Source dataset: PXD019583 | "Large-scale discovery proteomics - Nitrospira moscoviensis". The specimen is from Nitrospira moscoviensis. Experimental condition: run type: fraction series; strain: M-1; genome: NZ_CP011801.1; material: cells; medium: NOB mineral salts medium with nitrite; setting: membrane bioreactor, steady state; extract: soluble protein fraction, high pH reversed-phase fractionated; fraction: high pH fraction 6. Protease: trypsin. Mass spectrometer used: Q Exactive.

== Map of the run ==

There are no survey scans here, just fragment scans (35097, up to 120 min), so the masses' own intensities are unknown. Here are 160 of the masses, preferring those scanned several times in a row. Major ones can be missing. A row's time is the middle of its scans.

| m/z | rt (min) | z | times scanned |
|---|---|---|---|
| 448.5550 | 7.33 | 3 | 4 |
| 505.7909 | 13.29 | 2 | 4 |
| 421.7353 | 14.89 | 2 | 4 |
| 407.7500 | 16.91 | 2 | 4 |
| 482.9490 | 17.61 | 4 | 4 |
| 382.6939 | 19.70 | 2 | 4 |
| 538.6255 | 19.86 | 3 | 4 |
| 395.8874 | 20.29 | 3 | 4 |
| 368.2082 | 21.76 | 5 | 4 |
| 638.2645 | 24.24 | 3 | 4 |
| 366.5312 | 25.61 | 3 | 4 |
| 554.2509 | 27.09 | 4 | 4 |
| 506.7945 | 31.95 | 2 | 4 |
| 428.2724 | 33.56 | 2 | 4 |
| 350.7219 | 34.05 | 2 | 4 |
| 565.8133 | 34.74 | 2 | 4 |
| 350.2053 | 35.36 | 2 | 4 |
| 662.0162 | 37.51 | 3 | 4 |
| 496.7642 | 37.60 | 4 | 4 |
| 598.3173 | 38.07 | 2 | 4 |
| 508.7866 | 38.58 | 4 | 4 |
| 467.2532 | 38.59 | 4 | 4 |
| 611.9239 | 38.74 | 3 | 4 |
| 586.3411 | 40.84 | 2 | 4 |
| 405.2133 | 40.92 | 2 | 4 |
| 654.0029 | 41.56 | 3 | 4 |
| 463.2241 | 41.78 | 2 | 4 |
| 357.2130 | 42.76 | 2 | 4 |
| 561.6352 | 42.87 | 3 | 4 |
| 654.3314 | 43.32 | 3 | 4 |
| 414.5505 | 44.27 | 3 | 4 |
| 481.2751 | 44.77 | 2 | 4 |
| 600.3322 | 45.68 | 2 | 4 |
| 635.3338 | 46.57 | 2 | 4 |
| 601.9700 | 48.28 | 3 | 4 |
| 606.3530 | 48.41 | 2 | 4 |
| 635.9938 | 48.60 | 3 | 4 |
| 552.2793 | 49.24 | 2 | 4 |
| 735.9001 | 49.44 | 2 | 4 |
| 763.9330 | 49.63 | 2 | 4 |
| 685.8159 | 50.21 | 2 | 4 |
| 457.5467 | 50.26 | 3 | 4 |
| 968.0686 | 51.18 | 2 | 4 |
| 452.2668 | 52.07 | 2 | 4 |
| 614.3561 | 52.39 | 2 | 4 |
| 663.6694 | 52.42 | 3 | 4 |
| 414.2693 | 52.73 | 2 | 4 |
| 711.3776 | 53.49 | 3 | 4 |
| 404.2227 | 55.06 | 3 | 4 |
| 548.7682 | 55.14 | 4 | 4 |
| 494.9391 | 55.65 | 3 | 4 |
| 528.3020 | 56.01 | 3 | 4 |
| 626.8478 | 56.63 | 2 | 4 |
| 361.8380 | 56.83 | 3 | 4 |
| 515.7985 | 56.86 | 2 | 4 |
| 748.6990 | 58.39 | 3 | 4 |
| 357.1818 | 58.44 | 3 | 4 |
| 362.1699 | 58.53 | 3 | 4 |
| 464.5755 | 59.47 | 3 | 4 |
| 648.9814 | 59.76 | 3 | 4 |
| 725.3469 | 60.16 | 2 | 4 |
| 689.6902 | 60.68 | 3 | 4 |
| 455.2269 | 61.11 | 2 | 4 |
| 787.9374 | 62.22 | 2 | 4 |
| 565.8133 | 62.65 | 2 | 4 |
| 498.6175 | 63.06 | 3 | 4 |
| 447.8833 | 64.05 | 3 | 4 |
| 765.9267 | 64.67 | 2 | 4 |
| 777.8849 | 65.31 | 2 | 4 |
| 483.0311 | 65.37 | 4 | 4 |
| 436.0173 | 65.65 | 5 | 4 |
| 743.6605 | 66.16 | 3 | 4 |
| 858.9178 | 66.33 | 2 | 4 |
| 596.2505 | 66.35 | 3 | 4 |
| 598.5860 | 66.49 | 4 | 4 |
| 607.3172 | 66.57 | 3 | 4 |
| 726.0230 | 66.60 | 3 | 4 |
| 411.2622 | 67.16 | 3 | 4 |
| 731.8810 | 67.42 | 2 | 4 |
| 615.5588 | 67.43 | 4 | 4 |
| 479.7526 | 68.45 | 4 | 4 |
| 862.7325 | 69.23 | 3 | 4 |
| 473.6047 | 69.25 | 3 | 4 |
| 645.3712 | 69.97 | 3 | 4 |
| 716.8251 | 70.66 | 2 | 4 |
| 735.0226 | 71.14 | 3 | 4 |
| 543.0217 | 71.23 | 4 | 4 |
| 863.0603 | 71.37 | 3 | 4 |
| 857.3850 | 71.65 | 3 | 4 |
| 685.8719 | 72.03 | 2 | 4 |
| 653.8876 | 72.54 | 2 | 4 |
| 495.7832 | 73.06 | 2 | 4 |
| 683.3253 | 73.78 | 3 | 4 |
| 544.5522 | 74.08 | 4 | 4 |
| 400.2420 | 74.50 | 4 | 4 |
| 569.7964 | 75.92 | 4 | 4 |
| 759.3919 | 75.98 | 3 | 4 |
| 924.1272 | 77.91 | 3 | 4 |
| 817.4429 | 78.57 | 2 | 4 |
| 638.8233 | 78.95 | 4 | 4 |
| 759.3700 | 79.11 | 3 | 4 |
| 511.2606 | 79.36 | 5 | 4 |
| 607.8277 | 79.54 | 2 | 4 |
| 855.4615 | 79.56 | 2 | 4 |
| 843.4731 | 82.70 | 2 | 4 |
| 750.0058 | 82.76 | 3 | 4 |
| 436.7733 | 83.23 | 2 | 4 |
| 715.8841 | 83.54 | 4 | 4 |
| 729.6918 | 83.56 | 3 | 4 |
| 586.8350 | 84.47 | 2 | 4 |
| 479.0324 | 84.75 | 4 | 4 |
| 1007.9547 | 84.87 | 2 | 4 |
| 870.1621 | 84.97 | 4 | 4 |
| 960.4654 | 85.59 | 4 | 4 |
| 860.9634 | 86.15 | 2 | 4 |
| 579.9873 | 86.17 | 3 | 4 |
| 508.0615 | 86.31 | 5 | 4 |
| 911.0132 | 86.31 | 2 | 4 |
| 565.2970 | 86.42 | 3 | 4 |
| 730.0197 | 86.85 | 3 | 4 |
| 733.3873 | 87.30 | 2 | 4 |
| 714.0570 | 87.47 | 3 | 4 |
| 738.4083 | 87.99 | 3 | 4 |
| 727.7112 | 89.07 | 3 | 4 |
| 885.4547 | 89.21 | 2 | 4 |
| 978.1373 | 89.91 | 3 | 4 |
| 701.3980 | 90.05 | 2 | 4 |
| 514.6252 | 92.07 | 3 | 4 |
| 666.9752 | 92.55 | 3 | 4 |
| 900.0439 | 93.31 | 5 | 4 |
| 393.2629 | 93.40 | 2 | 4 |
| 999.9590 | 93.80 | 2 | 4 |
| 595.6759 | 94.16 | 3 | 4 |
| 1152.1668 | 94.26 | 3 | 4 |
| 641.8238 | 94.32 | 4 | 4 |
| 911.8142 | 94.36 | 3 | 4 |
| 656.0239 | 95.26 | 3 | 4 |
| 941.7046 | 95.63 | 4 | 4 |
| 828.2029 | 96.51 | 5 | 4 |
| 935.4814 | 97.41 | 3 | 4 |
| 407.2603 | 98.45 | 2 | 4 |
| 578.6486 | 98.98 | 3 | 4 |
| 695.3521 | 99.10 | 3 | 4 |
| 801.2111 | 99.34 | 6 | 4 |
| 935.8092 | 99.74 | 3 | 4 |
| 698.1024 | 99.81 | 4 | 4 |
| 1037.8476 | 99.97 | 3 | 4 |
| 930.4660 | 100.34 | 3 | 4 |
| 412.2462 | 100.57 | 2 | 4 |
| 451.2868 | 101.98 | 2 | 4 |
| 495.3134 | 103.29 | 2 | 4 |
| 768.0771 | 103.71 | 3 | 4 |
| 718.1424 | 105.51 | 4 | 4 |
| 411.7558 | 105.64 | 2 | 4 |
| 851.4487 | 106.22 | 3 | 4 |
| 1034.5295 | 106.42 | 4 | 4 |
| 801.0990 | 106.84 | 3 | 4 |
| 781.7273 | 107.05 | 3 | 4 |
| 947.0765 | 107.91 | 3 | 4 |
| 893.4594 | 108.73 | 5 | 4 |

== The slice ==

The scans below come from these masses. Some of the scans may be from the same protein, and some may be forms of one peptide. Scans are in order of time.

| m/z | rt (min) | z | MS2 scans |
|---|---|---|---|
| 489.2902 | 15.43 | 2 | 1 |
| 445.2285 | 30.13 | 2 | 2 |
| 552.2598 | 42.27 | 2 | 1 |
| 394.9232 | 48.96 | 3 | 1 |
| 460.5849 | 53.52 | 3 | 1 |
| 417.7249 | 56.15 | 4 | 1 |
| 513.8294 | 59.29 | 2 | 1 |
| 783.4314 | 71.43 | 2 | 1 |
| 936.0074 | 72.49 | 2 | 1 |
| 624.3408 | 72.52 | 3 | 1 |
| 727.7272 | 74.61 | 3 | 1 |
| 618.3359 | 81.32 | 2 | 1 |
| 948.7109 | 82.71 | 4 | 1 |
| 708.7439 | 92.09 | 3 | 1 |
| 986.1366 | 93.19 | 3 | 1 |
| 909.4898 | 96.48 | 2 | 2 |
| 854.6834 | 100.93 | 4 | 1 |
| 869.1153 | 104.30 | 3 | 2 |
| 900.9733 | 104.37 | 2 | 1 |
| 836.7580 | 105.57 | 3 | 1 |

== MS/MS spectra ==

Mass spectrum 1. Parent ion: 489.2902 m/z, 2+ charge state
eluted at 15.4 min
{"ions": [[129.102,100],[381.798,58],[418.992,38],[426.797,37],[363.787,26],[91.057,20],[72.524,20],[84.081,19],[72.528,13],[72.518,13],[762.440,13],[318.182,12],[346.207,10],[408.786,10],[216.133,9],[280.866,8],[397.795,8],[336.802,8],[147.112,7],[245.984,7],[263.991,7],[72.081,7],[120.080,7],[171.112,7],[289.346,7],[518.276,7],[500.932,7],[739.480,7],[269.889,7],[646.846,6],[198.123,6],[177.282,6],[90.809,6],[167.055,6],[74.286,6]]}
Interpretation: SKGFLVQAK, very likely
Protein: IPT/TIG domain-containing protein (NITMOv2_1097, A0A0K2G998)
Fragment annotation:
* 129.102 = y1-H2O
* 84.081 = K-NH3 immonium
* 762.440 = y7
* 346.207 = y3
* 216.133 = b2
* 147.112 = y1
* 72.081 = V immonium
* 120.080 = F immonium
* 198.123 = b2-H2O

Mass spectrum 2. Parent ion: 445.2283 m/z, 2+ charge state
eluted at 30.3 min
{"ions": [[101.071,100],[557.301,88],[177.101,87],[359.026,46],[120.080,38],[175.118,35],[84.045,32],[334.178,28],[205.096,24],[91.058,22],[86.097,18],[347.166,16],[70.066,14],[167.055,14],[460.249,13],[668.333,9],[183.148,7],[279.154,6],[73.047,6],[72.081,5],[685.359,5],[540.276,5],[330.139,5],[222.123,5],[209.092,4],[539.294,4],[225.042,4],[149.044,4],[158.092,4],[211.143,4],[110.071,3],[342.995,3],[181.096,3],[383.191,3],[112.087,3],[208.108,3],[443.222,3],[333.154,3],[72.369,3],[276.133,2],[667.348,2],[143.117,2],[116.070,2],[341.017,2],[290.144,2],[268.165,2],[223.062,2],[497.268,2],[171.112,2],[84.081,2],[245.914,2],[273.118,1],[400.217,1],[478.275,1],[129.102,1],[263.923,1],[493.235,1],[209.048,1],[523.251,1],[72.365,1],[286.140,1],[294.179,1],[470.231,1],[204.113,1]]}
Interpretation: GFQPLGDR, near certain
Protein: Co-chaperonin GroES (groS, A0A0K2GAU8)
Fragment annotation:
* 101.071 = Q immonium
* 557.301 = y5
* 177.101 = a2
* 120.080 = F immonium
* 175.118 = y1
* 84.045 = Q-NH3 immonium
* 334.178 = y6-H2O²⁺
* 205.096 = b2
* 86.097 = L/I immonium
* 347.166 = y3
* 70.066 = P immonium
* 460.249 = y4
* 668.333 = y6-NH3
* 183.148 = internal PL-CO
* 279.154 = y5²⁺
* 685.359 = y6
* 540.276 = y5-NH3
* 330.139 = y3-NH3
* 539.294 = y5-H2O
* 158.092 = y1-NH3
* 211.143 = internal PL
* 383.191 = internal PLGD
* 112.087 = R-NH3 immonium
* 443.222 = y4-NH3
* 333.154 = b3
* 276.133 = internal FQ
* 667.348 = y6-H2O
* 143.117 = internal LG-CO
* 290.144 = y2
* 268.165 = internal PLG
* 171.112 = internal LG
* 273.118 = y2-NH3
* 286.140 = internal LGD

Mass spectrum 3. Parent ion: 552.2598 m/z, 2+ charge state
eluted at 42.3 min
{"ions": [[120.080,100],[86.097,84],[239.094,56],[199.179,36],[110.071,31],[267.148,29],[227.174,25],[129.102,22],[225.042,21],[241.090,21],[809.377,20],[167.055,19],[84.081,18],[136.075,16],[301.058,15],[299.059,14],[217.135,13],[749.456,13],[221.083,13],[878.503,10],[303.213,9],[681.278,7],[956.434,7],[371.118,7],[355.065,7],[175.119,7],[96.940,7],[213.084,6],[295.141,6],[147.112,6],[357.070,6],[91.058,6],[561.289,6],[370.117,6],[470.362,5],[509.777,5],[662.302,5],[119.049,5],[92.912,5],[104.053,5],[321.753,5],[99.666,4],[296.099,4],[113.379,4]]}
Interpretation: FFFDEDRK, near certain
Protein: Glycine--tRNA ligase beta subunit (glyS, A0A0K2GG37)
Fragment annotation:
* 120.080 = F immonium
* 267.148 = a2
* 129.102 = y1-H2O
* 809.377 = y6
* 84.081 = K-NH3 immonium
* 303.213 = y2
* 956.434 = y7
* 295.141 = b2
* 147.112 = y1
* 662.302 = y5

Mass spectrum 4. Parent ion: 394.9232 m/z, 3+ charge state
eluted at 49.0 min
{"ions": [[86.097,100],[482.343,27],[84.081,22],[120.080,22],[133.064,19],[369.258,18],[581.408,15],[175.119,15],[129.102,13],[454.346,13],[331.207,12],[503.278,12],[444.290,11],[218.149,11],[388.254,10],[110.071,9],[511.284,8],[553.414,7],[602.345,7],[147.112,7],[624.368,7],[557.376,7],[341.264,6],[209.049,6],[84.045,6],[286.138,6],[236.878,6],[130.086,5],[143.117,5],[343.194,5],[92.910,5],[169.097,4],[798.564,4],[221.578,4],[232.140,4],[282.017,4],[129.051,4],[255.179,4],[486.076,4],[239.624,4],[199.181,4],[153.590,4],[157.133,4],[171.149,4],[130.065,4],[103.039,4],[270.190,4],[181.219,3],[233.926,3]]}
Interpretation: RLVLVVDGLAK, near certain
Protein: Glycine--tRNA ligase beta subunit (glyS, A0A0K2GG37)
Fragment annotation:
* 86.097 = L/I immonium
* 482.343 = b4
* 84.081 = K-NH3 immonium
* 369.258 = b3
* 581.408 = b5
* 129.102 = y1-H2O
* 454.346 = a4
* 503.278 = y5
* 218.149 = y2
* 388.254 = y4
* 553.414 = a5
* 602.345 = y6
* 147.112 = y1
* 341.264 = a3
* 286.138 = internal DGL
* 130.086 = y1-NH3
* 270.190 = b2
Looks chimeric with: KDVPALLIVGR/3 at m/z 394.25, with y1 175.119, y2 232.140, y3 331.207, b3 343.194, y4 444.290, b5 511.284, y5 557.376, b6 624.368

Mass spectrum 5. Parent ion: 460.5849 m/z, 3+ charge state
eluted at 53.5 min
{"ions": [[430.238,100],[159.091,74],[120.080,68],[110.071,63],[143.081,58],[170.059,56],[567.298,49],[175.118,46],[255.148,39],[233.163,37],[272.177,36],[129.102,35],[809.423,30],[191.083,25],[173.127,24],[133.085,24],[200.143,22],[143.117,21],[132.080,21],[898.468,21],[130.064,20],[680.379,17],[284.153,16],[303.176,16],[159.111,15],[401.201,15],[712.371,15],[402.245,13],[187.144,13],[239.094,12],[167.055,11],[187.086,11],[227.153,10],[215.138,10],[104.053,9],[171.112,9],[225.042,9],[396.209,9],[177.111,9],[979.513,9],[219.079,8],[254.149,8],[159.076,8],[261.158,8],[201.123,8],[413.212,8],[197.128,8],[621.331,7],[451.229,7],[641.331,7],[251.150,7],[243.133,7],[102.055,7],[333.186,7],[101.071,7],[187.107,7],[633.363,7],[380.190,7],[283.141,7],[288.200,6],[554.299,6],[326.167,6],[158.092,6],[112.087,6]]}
Interpretation: WLTGIEIHPSAR, near certain
Protein: Serine acetyltransferase (cysE, A0A0K2GG70)
Fragment annotation:
* 430.238 = y4
* 159.091 = W immonium
* 110.071 = H immonium
* 567.298 = y5
* 175.118 = y1
* 272.177 = a2
* 809.423 = y7
* 680.379 = y6
* 284.153 = y5²⁺
* 401.201 = internal TGIE
* 396.209 = y7-H2O²⁺
* 413.212 = y4-NH3
* 102.055 = E immonium
* 333.186 = y3
* 380.190 = internal EIH
* 158.092 = y1-NH3
* 112.087 = R-NH3 immonium

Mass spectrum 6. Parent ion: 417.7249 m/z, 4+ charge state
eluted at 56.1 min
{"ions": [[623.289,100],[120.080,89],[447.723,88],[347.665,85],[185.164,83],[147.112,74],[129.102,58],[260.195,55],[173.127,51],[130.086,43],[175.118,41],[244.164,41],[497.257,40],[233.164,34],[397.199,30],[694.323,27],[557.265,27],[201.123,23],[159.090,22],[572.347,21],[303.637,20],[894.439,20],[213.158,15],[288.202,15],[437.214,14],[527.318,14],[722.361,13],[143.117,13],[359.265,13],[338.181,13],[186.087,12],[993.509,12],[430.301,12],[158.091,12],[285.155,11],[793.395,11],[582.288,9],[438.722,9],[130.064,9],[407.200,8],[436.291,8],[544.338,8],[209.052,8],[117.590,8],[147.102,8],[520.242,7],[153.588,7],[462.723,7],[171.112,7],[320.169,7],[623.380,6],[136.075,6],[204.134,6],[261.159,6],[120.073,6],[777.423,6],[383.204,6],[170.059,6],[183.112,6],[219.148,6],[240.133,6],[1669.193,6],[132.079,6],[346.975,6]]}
Interpretation: TVHGLRDDVMNAVLK, near certain
Protein: Glycine--tRNA ligase beta subunit (glyS, A0A0K2GG37)
Fragment annotation:
* 447.723 = b8²⁺
* 147.112 = y1
* 129.102 = y1-H2O
* 260.195 = y2
* 173.127 = a2
* 130.086 = y1-NH3
* 497.257 = b9²⁺
* 201.123 = b2
* 894.439 = b8
* 437.214 = b12³⁺
* 527.318 = y5-NH3
* 359.265 = y3
* 338.181 = b3
* 993.509 = b9
* 430.301 = y4
* 285.155 = internal NAV
* 438.722 = b8-H2O²⁺
* 544.338 = y5
* 320.169 = b3-H2O
* 183.112 = b2-H2O

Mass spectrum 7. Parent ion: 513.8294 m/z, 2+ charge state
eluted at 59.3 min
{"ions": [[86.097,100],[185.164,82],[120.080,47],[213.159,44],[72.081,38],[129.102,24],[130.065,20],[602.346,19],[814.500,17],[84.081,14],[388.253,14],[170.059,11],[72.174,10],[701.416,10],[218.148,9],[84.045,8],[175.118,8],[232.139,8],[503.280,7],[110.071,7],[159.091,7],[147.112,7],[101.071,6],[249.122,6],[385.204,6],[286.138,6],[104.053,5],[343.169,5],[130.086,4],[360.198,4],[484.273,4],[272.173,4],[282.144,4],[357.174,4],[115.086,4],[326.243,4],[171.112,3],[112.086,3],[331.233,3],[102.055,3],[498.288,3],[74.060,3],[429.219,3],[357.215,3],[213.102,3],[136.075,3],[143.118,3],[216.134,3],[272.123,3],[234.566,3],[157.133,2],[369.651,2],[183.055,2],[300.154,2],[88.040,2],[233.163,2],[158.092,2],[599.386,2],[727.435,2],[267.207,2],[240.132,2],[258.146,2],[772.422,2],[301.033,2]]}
Compared with scan 4, the neutral mass is about 156.10 Da lighter. Shared peaks include scan 4's y1, y2, y4, y5 and y6. Shifted by that mass: scan 4's b3 to 213.159 (b2 here), b4 to 326.243 (b3 here).
Interpretation: LVLVVDGLAK, near certain
Protein: Glycine--tRNA ligase beta subunit (glyS, A0A0K2GG37)
Fragment annotation:
* 86.097 = L/I immonium
* 185.164 = a2
* 213.159 = b2
* 72.081 = V immonium
* 129.102 = y1-H2O
* 602.346 = y6
* 814.500 = y8
* 84.081 = K-NH3 immonium
* 388.253 = y4
* 701.416 = y7
* 218.148 = y2
* 503.280 = y5
* 147.112 = y1
* 385.204 = internal VDGL
* 286.138 = internal DGL
* 130.086 = y1-NH3
* 357.174 = internal DGLA
* 326.243 = b3
* 171.112 = internal GL
* 331.233 = y3
* 143.118 = internal GL-CO
* 272.123 = internal VDG
* 88.040 = D immonium

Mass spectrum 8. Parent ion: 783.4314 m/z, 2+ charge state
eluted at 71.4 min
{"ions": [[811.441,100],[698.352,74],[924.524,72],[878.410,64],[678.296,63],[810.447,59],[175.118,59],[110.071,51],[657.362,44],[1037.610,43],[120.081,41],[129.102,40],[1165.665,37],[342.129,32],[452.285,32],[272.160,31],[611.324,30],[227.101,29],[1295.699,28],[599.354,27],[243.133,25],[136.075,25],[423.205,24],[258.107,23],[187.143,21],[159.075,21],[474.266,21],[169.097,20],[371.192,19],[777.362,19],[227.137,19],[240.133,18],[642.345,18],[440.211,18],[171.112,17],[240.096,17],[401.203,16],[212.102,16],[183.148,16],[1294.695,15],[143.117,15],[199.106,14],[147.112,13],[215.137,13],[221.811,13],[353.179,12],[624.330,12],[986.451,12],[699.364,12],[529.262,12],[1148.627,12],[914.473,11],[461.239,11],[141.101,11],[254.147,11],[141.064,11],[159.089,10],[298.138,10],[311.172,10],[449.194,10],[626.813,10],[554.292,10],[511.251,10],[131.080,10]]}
Interpretation: SAIEQLLLSHAVER, near certain
Protein: Uncharacterized protein (NITMOv2_2506, A0A0K2GDK2)
Fragment annotation:
* 811.441 = y7
* 698.352 = y6
* 924.524 = y8
* 175.118 = y1
* 110.071 = H immonium
* 1037.610 = y9
* 1165.665 = y10
* 272.160 = b3
* 611.324 = y5
* 243.133 = internal IE
* 258.107 = internal EQ
* 159.075 = b2
* 474.266 = y4
* 371.192 = internal IEQ
* 642.345 = b6
* 171.112 = internal AV
* 240.096 = internal EQ-H2O
* 401.203 = b4
* 143.117 = internal AV-CO
* 215.137 = internal IE-CO
* 353.179 = internal IEQ-H2O
* 624.330 = b6-H2O
* 529.262 = b5
* 254.147 = b3-H2O
* 141.064 = b2-H2O
* 511.251 = b5-H2O
* 131.080 = a2

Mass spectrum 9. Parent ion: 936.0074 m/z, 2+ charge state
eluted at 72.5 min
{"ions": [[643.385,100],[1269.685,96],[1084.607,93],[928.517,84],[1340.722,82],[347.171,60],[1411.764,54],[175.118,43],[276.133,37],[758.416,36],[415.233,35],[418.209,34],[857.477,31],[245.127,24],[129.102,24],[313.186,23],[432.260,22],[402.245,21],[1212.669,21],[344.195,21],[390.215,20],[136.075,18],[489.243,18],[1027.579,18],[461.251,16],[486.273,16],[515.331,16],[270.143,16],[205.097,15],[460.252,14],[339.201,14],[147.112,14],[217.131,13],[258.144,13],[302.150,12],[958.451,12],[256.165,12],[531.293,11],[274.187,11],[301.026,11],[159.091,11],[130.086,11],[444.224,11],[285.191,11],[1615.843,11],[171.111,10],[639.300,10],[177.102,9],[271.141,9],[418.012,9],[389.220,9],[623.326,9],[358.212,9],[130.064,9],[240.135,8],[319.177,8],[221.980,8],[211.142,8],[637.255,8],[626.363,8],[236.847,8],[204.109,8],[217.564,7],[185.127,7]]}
Interpretation: AAIGFAAGQGVAVDQLQVR, near certain
Protein: Glycine--tRNA ligase beta subunit (glyS, A0A0K2GG37)
Fragment annotation:
* 643.385 = y5
* 1269.685 = y12
* 1084.607 = y10
* 928.517 = y8
* 1340.722 = y13
* 347.171 = internal GFAA
* 1411.764 = y14
* 175.118 = y1
* 276.133 = internal GFA
* 758.416 = y6
* 857.477 = y7
* 313.186 = b4
* 432.260 = a5
* 402.245 = y3
* 1212.669 = y11
* 1027.579 = y9
* 515.331 = y4
* 205.097 = internal GF
* 460.252 = b5
* 256.165 = b3
* 531.293 = b6
* 274.187 = y2
* 285.191 = a4
* 1615.843 = y16
* 171.111 = internal IG
* 177.102 = internal GF-CO
* 389.220 = internal AIGF
* 626.363 = y5-NH3
* 185.127 = internal AI

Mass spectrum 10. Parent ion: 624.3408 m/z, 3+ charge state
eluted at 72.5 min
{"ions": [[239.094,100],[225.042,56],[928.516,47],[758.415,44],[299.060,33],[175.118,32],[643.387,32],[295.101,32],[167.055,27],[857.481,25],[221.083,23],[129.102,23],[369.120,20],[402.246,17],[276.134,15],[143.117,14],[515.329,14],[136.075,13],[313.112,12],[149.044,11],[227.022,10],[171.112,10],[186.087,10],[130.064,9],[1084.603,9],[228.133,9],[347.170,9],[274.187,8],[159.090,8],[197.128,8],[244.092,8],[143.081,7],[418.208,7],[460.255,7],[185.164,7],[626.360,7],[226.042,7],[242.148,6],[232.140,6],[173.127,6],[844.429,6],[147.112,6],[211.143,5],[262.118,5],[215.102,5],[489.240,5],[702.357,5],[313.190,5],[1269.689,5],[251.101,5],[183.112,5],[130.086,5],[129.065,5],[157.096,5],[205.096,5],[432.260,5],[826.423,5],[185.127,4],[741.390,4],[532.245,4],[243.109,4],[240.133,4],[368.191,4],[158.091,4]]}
Same neutral mass as scan 9, in a different charge state and at about the same time. Recurring here: scan 9's y3, y4, y5, y6, y7, y8, y10 and y12.
Interpretation: AAIGFAAGQGVAVDQLQVR, near certain
Protein: Glycine--tRNA ligase beta subunit (glyS, A0A0K2GG37)
Fragment annotation:
* 928.516 = y8
* 758.415 = y6
* 175.118 = y1
* 643.387 = y5
* 857.481 = y7
* 402.246 = y3
* 276.134 = internal GFA
* 515.329 = y4
* 1084.603 = y10
* 228.133 = internal GVA
* 347.170 = internal GFAA
* 274.187 = y2
* 143.081 = b2
* 460.255 = b5
* 626.360 = y5-NH3
* 242.148 = internal AIG
* 844.429 = b10
* 313.190 = b4
* 1269.689 = y12
* 432.260 = a5
* 826.423 = b10-H2O
* 741.390 = y6-NH3
* 243.109 = internal GQG
* 158.091 = y1-NH3

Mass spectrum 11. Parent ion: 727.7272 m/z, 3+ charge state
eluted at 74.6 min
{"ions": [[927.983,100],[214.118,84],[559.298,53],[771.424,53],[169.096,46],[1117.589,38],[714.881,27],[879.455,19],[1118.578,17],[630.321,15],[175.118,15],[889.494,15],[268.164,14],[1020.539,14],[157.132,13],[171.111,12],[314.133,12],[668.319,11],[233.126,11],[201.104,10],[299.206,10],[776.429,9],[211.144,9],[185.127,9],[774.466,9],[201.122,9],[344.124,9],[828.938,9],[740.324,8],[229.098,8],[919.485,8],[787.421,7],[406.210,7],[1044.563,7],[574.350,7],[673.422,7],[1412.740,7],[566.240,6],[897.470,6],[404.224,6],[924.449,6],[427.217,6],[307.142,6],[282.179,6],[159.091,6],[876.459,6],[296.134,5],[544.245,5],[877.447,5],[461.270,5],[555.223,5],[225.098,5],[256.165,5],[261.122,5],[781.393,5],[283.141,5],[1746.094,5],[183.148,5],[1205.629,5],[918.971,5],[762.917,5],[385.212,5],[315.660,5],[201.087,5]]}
Interpretation: AAALPTDLPGRLEFVPEQTR, near certain
Protein: Para-aminobenzoate synthase component 1 (pabB, A0A0K2GHW7)
Fragment annotation:
* 927.983 = y16²⁺
* 214.118 = b3
* 771.424 = y13²⁺
* 714.881 = y12²⁺
* 879.455 = y15²⁺
* 1118.578 = y9
* 630.321 = y5
* 175.118 = y1
* 268.164 = internal LPG
* 157.132 = internal AL-CO
* 314.133 = internal PTD
* 776.429 = b15²⁺
* 211.144 = internal LP
* 185.127 = internal AL
* 828.938 = y14²⁺
* 919.485 = y16-NH3²⁺
* 404.224 = y3
* 427.217 = internal LPTD
* 282.179 = internal ALP
* 876.459 = y7
* 256.165 = internal AAL
* 183.148 = internal LP-CO
* 918.971 = y16-H2O²⁺
* 762.917 = y13-NH3²⁺
* 315.660 = y5²⁺

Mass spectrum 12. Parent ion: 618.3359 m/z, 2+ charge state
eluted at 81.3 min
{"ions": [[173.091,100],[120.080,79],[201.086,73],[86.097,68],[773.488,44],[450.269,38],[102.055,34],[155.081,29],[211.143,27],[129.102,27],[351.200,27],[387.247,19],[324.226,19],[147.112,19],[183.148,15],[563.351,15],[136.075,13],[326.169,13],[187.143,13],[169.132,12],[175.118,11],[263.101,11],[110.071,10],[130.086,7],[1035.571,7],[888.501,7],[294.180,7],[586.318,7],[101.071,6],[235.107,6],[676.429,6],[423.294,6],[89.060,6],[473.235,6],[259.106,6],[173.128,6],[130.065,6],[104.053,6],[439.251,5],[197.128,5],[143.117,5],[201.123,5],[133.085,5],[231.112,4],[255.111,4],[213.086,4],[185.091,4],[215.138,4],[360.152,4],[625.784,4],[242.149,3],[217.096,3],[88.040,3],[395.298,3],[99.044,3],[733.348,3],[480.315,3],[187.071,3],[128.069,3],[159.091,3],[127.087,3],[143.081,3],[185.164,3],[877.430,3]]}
Interpretation: AEFDPLIVGFK, near certain
Protein: Glycine--tRNA ligase beta subunit (glyS, A0A0K2GG37)
Fragment annotation:
* 173.091 = a2
* 120.080 = F immonium
* 201.086 = b2
* 86.097 = L/I immonium
* 773.488 = y7
* 450.269 = y4
* 102.055 = E immonium
* 211.143 = internal PL
* 129.102 = y1-H2O
* 351.200 = y3
* 387.247 = y7²⁺
* 324.226 = internal PLI
* 147.112 = y1
* 183.148 = internal PL-CO
* 563.351 = y5
* 326.169 = internal DPL
* 263.101 = internal FD
* 130.086 = y1-NH3
* 294.180 = y2
* 235.107 = internal FD-CO
* 676.429 = y6
* 423.294 = internal PLIV
* 473.235 = internal FDPL
* 439.251 = internal DPLI
* 213.086 = internal DP
* 185.091 = internal DP-CO
* 360.152 = internal FDP
* 88.040 = D immonium
* 480.315 = internal PLIVG

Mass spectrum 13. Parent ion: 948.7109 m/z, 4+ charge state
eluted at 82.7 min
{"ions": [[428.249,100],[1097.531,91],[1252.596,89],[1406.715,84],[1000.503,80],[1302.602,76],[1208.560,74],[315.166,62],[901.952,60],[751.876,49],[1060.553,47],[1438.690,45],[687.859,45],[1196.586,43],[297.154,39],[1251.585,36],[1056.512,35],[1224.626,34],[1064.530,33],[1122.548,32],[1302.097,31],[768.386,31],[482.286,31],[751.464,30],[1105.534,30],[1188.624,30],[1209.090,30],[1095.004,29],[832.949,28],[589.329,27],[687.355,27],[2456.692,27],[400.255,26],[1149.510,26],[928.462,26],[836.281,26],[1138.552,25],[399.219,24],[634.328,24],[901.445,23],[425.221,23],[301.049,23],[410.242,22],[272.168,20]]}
Interpretation: KIEAFTQELQTSGDDQTPALDELRPTVC(cam)AC(cam)LQR via the M+1 peak, very likely
Protein: Sigma subunit DNA-directed RNA polymerase (NITMOv2_1927, A0A0K2GBK0)
Fragment annotation:
* 1000.503 = y17²⁺
* 1302.602 = y23²⁺ iso1
* 901.952 = y15²⁺ iso1
* 751.876 = y12²⁺
* 1060.553 = b9
* 687.859 = y11²⁺ iso1
* 1251.585 = y22²⁺
* 1064.530 = y18²⁺
* 1302.097 = y23²⁺
* 1188.624 = b10
* 589.329 = b5
* 687.355 = y11²⁺
* 901.445 = y15²⁺

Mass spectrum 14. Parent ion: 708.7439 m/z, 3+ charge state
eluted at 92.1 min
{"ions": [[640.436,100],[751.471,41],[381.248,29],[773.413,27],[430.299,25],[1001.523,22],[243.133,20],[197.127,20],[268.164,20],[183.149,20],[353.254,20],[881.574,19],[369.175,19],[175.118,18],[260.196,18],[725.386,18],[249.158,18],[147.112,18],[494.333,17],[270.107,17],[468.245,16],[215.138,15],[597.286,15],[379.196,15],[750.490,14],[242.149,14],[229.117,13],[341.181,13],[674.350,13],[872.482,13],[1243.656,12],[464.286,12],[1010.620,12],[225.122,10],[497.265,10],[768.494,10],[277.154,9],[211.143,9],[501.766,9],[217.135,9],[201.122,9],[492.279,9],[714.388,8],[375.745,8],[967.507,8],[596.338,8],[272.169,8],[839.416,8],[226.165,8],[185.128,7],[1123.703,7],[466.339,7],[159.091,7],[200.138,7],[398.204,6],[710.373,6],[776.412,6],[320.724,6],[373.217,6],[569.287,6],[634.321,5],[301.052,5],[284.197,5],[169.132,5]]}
Interpretation: YLKPGDVVELEIQPIGILK, near certain
Protein: Putative Fumarylacetoacetase (NITMOv2_0062, A0A0K2G6M8)
Fragment annotation:
* 640.436 = y6
* 751.471 = y7-NH3
* 381.248 = internal PIGI
* 773.413 = b7
* 430.299 = y4
* 1001.523 = b9
* 243.133 = internal EL
* 268.164 = internal PIG
* 183.149 = internal PI-CO
* 881.574 = y8
* 369.175 = internal PGDV
* 260.196 = y2
* 249.158 = a2
* 147.112 = y1
* 494.333 = internal PIGIL
* 270.107 = internal PGD
* 468.245 = internal EIQP
* 215.138 = internal EL-CO
* 597.286 = internal PGDVVE
* 242.149 = internal IQ
* 229.117 = internal VE
* 674.350 = b6
* 872.482 = b8
* 1243.656 = b11
* 1010.620 = y9
* 225.122 = internal EL-H2O
* 768.494 = y7
* 277.154 = b2
* 211.143 = internal PI
* 201.122 = internal VE-CO
* 1123.703 = y10
* 398.204 = internal KPGD
* 320.724 = y6²⁺
* 284.197 = internal IGI

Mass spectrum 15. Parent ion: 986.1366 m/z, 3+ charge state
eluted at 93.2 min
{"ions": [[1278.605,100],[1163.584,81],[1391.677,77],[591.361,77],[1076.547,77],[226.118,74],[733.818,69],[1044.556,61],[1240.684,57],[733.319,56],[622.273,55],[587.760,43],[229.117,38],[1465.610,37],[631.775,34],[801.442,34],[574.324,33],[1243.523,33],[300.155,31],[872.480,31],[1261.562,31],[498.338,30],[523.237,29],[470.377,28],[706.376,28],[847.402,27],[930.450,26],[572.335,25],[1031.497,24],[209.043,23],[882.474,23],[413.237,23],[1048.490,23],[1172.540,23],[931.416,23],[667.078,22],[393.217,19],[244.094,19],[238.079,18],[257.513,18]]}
Interpretation: AHLHLDDQDESFGVIDSPSWDLGFVR via the M+1 peak, very likely
Protein: Uncharacterized protein (NITMOv2_2506, A0A0K2GDK2)
Fragment annotation:
* 1278.605 = y11
* 1163.584 = y10
* 1391.677 = y12
* 591.361 = y5
* 1076.547 = y9
* 733.818 = b13²⁺ iso1
* 733.319 = b13²⁺
* 622.273 = b11-H2O²⁺
* 587.760 = b10²⁺
* 229.117 = internal LD
* 1465.610 = b13
* 574.324 = y5-NH3
* 1243.523 = b11-H2O
* 523.237 = b9²⁺
* 706.376 = y6
* 930.450 = b8
* 572.335 = b5
* 931.416 = b17-H2O²⁺
* 244.094 = internal DQ

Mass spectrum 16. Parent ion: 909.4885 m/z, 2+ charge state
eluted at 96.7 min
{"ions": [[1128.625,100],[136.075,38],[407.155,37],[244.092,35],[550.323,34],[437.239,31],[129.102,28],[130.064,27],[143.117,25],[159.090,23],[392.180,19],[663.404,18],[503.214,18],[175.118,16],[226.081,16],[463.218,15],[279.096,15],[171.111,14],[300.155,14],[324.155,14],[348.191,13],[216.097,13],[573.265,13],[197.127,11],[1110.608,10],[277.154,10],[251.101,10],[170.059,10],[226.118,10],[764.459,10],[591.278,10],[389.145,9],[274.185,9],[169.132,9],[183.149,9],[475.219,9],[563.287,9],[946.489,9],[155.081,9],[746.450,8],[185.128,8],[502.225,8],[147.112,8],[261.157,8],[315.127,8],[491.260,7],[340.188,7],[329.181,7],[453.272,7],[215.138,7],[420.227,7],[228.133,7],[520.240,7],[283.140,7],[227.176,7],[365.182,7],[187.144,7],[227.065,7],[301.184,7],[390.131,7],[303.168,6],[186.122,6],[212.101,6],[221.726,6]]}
Interpretation: QDYLAVPPEILITSMK, very likely
Protein: Glycine--tRNA ligase beta subunit (glyS, A0A0K2GG37)
Fragment annotation:
* 1128.625 = y10
* 136.075 = Y immonium
* 407.155 = b3
* 244.092 = b2
* 550.323 = internal PPEIL
* 437.239 = internal PPEI
* 129.102 = y1-H2O
* 392.180 = internal DYL
* 663.404 = internal PPEILI
* 503.214 = b4-NH3
* 226.081 = b2-H2O
* 463.218 = internal DYLA
* 324.155 = internal PPE
* 348.191 = internal YLA
* 216.097 = a2
* 573.265 = b5-H2O
* 1110.608 = y10-H2O
* 591.278 = b5
* 389.145 = b3-H2O
* 502.225 = b4-H2O
* 147.112 = y1
* 453.272 = internal PEIL
* 520.240 = b4
* 365.182 = y3
* 227.065 = b2-NH3
* 390.131 = b3-NH3

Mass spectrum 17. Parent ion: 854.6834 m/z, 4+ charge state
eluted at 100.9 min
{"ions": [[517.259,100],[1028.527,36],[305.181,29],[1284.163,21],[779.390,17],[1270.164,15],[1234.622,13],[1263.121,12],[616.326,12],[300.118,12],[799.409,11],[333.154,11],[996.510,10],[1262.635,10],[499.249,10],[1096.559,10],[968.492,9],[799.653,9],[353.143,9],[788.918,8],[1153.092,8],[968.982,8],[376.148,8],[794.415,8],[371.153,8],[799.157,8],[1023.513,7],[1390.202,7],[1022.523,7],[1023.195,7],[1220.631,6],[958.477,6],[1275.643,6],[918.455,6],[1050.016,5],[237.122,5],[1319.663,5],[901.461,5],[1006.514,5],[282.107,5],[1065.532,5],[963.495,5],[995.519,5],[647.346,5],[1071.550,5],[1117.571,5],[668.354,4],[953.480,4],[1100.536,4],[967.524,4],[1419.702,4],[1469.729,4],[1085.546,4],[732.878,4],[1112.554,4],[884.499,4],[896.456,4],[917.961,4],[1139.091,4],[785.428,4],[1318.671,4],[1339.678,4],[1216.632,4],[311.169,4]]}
Interpretation: GFQPLGDRVFVTYTEELERTAGGIYVPDSAK, very likely
Protein: Co-chaperonin GroES (groS, A0A0K2GAU8)
Fragment annotation:
* 517.259 = y5
* 1028.527 = y28³⁺
* 305.181 = y3
* 779.390 = y7
* 616.326 = y6
* 300.118 = internal PDS
* 333.154 = b3
* 1262.635 = b23²⁺
* 499.249 = y5-H2O
* 968.492 = y18²⁺
* 788.918 = y15²⁺
* 371.153 = internal PDSA
* 958.477 = y26³⁺
* 918.455 = y17²⁺ iso1
* 1050.016 = y19²⁺
* 1006.514 = y10
* 282.107 = internal PDS-H2O
* 1117.571 = b10
* 953.480 = b9-NH3
* 1100.536 = y20²⁺
* 917.961 = y17²⁺
* 1216.632 = b11

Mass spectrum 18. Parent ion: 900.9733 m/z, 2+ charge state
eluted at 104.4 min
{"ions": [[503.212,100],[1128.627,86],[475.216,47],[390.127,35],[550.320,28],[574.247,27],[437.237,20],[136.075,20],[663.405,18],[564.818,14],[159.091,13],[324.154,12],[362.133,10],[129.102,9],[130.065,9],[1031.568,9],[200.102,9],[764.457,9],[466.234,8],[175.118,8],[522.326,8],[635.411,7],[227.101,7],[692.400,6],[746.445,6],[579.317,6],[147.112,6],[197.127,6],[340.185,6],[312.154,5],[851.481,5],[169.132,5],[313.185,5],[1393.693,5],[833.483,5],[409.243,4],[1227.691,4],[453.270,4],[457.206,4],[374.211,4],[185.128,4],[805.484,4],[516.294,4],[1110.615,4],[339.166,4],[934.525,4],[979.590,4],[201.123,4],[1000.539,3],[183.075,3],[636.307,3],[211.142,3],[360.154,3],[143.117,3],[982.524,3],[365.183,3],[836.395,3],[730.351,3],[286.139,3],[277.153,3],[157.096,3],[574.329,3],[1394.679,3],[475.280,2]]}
Relative to scan 16, the neutral mass is about 17.03 Da lighter. Shared peaks include scan 16's y1, y3 and y10. Moved by the same mass: that scan's b3 to 390.127, b4 to 503.212, b5 to 574.247.
Interpretation: (pyro)-QDYLAVPPEILITSMK, near certain
Protein: Glycine--tRNA ligase beta subunit (glyS, A0A0K2GG37)
Fragment annotation:
* 503.212 = b4
* 1128.627 = y10
* 475.216 = a4
* 390.127 = b3
* 550.320 = internal PPEIL
* 574.247 = b5
* 437.237 = internal PPEI
* 136.075 = Y immonium
* 663.405 = internal PPEILI
* 564.818 = y10²⁺
* 324.154 = internal PPE
* 362.133 = a3
* 129.102 = y1-H2O
* 1031.568 = y9
* 466.234 = y4
* 227.101 = internal PE
* 692.400 = y6
* 579.317 = y5
* 147.112 = y1
* 197.127 = internal VP
* 340.185 = internal PEI
* 169.132 = internal VP-CO
* 1227.691 = y11
* 453.270 = internal PEIL
* 185.128 = internal LA
* 805.484 = y7
* 516.294 = y9²⁺
* 1110.615 = y10-H2O
* 934.525 = y8
* 365.183 = y3
* 277.153 = internal YL

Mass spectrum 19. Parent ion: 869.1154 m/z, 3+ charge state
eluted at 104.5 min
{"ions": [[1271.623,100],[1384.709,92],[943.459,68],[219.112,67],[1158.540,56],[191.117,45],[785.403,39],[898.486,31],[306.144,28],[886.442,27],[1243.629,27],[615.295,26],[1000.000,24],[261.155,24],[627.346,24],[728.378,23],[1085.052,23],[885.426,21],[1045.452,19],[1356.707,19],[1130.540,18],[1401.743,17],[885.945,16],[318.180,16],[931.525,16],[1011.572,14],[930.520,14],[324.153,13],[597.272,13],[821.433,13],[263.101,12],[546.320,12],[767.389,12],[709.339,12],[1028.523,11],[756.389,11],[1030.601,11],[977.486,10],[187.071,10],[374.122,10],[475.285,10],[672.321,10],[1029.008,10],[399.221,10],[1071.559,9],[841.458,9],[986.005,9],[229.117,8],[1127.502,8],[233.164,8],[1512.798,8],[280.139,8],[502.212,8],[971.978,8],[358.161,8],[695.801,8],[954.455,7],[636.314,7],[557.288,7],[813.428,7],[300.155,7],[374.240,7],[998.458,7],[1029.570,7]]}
Interpretation: LRIEDEEC(cam)LILKEEDILGIFAS, near certain
Protein: Co-chaperonin GroES (groS, A0A0K2GAU8)
Fragment annotation:
* 1271.623 = b10
* 1384.709 = b11
* 943.459 = b15²⁺
* 219.112 = internal FA
* 1158.540 = b9
* 191.117 = internal FA-CO
* 306.144 = y3-H2O
* 886.442 = b14²⁺ iso1
* 1243.629 = a10
* 1000.000 = b16²⁺
* 627.346 = b5
* 1085.052 = b18²⁺
* 885.426 = b7
* 1045.452 = b8
* 1356.707 = a11
* 1130.540 = a9
* 885.945 = b14²⁺
* 318.180 = internal GIF
* 324.153 = y3
* 756.389 = b6
* 399.221 = internal DILG
* 229.117 = internal DI
* 1512.798 = b12
* 502.212 = internal KEED
* 358.161 = internal IED
* 636.314 = b10²⁺

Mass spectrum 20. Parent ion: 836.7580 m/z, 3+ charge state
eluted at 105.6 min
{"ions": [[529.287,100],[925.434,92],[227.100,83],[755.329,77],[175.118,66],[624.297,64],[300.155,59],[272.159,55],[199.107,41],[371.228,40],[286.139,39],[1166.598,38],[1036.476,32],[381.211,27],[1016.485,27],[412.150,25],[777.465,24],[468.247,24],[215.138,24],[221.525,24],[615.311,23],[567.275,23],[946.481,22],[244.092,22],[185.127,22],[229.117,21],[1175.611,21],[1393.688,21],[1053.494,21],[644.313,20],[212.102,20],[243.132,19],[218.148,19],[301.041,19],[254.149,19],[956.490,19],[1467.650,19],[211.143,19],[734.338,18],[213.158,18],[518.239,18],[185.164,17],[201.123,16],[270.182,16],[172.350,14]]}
Interpretation: ADLLTGIVGEFPELQGIMGGEYAK, very likely
Protein: Glycine--tRNA ligase beta subunit (glyS, A0A0K2GG37)
Fragment annotation:
* 925.434 = y9
* 755.329 = y7
* 624.297 = y6
* 300.155 = b3
* 272.159 = a3
* 371.228 = internal TGIV
* 286.139 = internal VGE
* 1166.598 = y11
* 1036.476 = y10-NH3
* 381.211 = y3
* 468.247 = internal PELQ
* 567.275 = y5
* 244.092 = internal GGE
* 1053.494 = y10
* 218.148 = y2
* 201.123 = y2-NH3
* 270.182 = internal GIV

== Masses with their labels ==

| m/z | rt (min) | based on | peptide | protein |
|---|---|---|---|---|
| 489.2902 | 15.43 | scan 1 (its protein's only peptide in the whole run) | SKGFLVQAK | IPT/TIG domain-containing protein (A0A0K2G998) (rests on one peptide) |
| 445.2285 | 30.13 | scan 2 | GFQPLGDR | groS |
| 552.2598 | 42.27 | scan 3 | FFFDEDRK | glyS |
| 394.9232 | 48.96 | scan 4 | RLVLVVDGLAK | glyS |
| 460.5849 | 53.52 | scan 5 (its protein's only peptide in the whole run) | WLTGIEIHPSAR | cysE (rests on one peptide) |
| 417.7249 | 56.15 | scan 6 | TVHGLRDDVMNAVLK | glyS |
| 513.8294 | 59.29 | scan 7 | LVLVVDGLAK | glyS |
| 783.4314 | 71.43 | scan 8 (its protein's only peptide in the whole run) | SAIEQLLLSHAVER | Uncharacterized protein (A0A0K2GDK2) (rests on one peptide) |
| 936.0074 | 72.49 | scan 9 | AAIGFAAGQGVAVDQLQVR | glyS |
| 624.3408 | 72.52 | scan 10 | AAIGFAAGQGVAVDQLQVR | glyS |
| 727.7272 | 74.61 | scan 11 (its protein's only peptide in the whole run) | AAALPTDLPGRLEFVPEQTR | pabB (rests on one peptide) |
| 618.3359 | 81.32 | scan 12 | AEFDPLIVGFK | glyS |
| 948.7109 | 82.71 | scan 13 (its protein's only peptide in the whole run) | KIEAFTQELQTSGDDQTPALDELRPTVC(cam)AC(cam)LQR via the M+1 peak | Sigma subunit DNA-directed RNA polymerase (A0A0K2GBK0) (rests on one peptide) |
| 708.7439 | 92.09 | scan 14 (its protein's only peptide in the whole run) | YLKPGDVVELEIQPIGILK | Putative Fumarylacetoacetase (A0A0K2G6M8) (rests on one peptide) |
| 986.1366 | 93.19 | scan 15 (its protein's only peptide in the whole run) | AHLHLDDQDESFGVIDSPSWDLGFVR via the M+1 peak | Uncharacterized protein (A0A0K2GDK2) (rests on one peptide) |
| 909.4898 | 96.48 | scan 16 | QDYLAVPPEILITSMK | glyS |
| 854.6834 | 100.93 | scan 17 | GFQPLGDRVFVTYTEELERTAGGIYVPDSAK | groS |
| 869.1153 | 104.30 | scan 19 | LRIEDEEC(cam)LILKEEDILGIFAS | groS |
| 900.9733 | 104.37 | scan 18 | (pyro)-QDYLAVPPEILITSMK | glyS |
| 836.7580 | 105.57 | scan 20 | ADLLTGIVGEFPELQGIMGGEYAK | glyS |

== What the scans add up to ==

- Scans 2, 17 and 19: 3 peptides of Co-chaperonin GroES (groS, A0A0K2GAU8). These scans cover residues 14-44 and 78-99 of its 99 residues.
- Scans 3, 4, 6, 7, 9, 10, 12, 16, 18 and 20: 8 peptides of Glycine--tRNA ligase beta subunit (glyS, A0A0K2GG37). These scans cover residues 83-93, 120-138, 297-312, 363-370, 430-453, 579-593 and 619-629 of its 736 residues.
- Scans 8 and 15: 2 peptides of Uncharacterized protein (NITMOv2_2506, A0A0K2GDK2). These scans cover residues 48-61 and 88-113 of its 230 residues.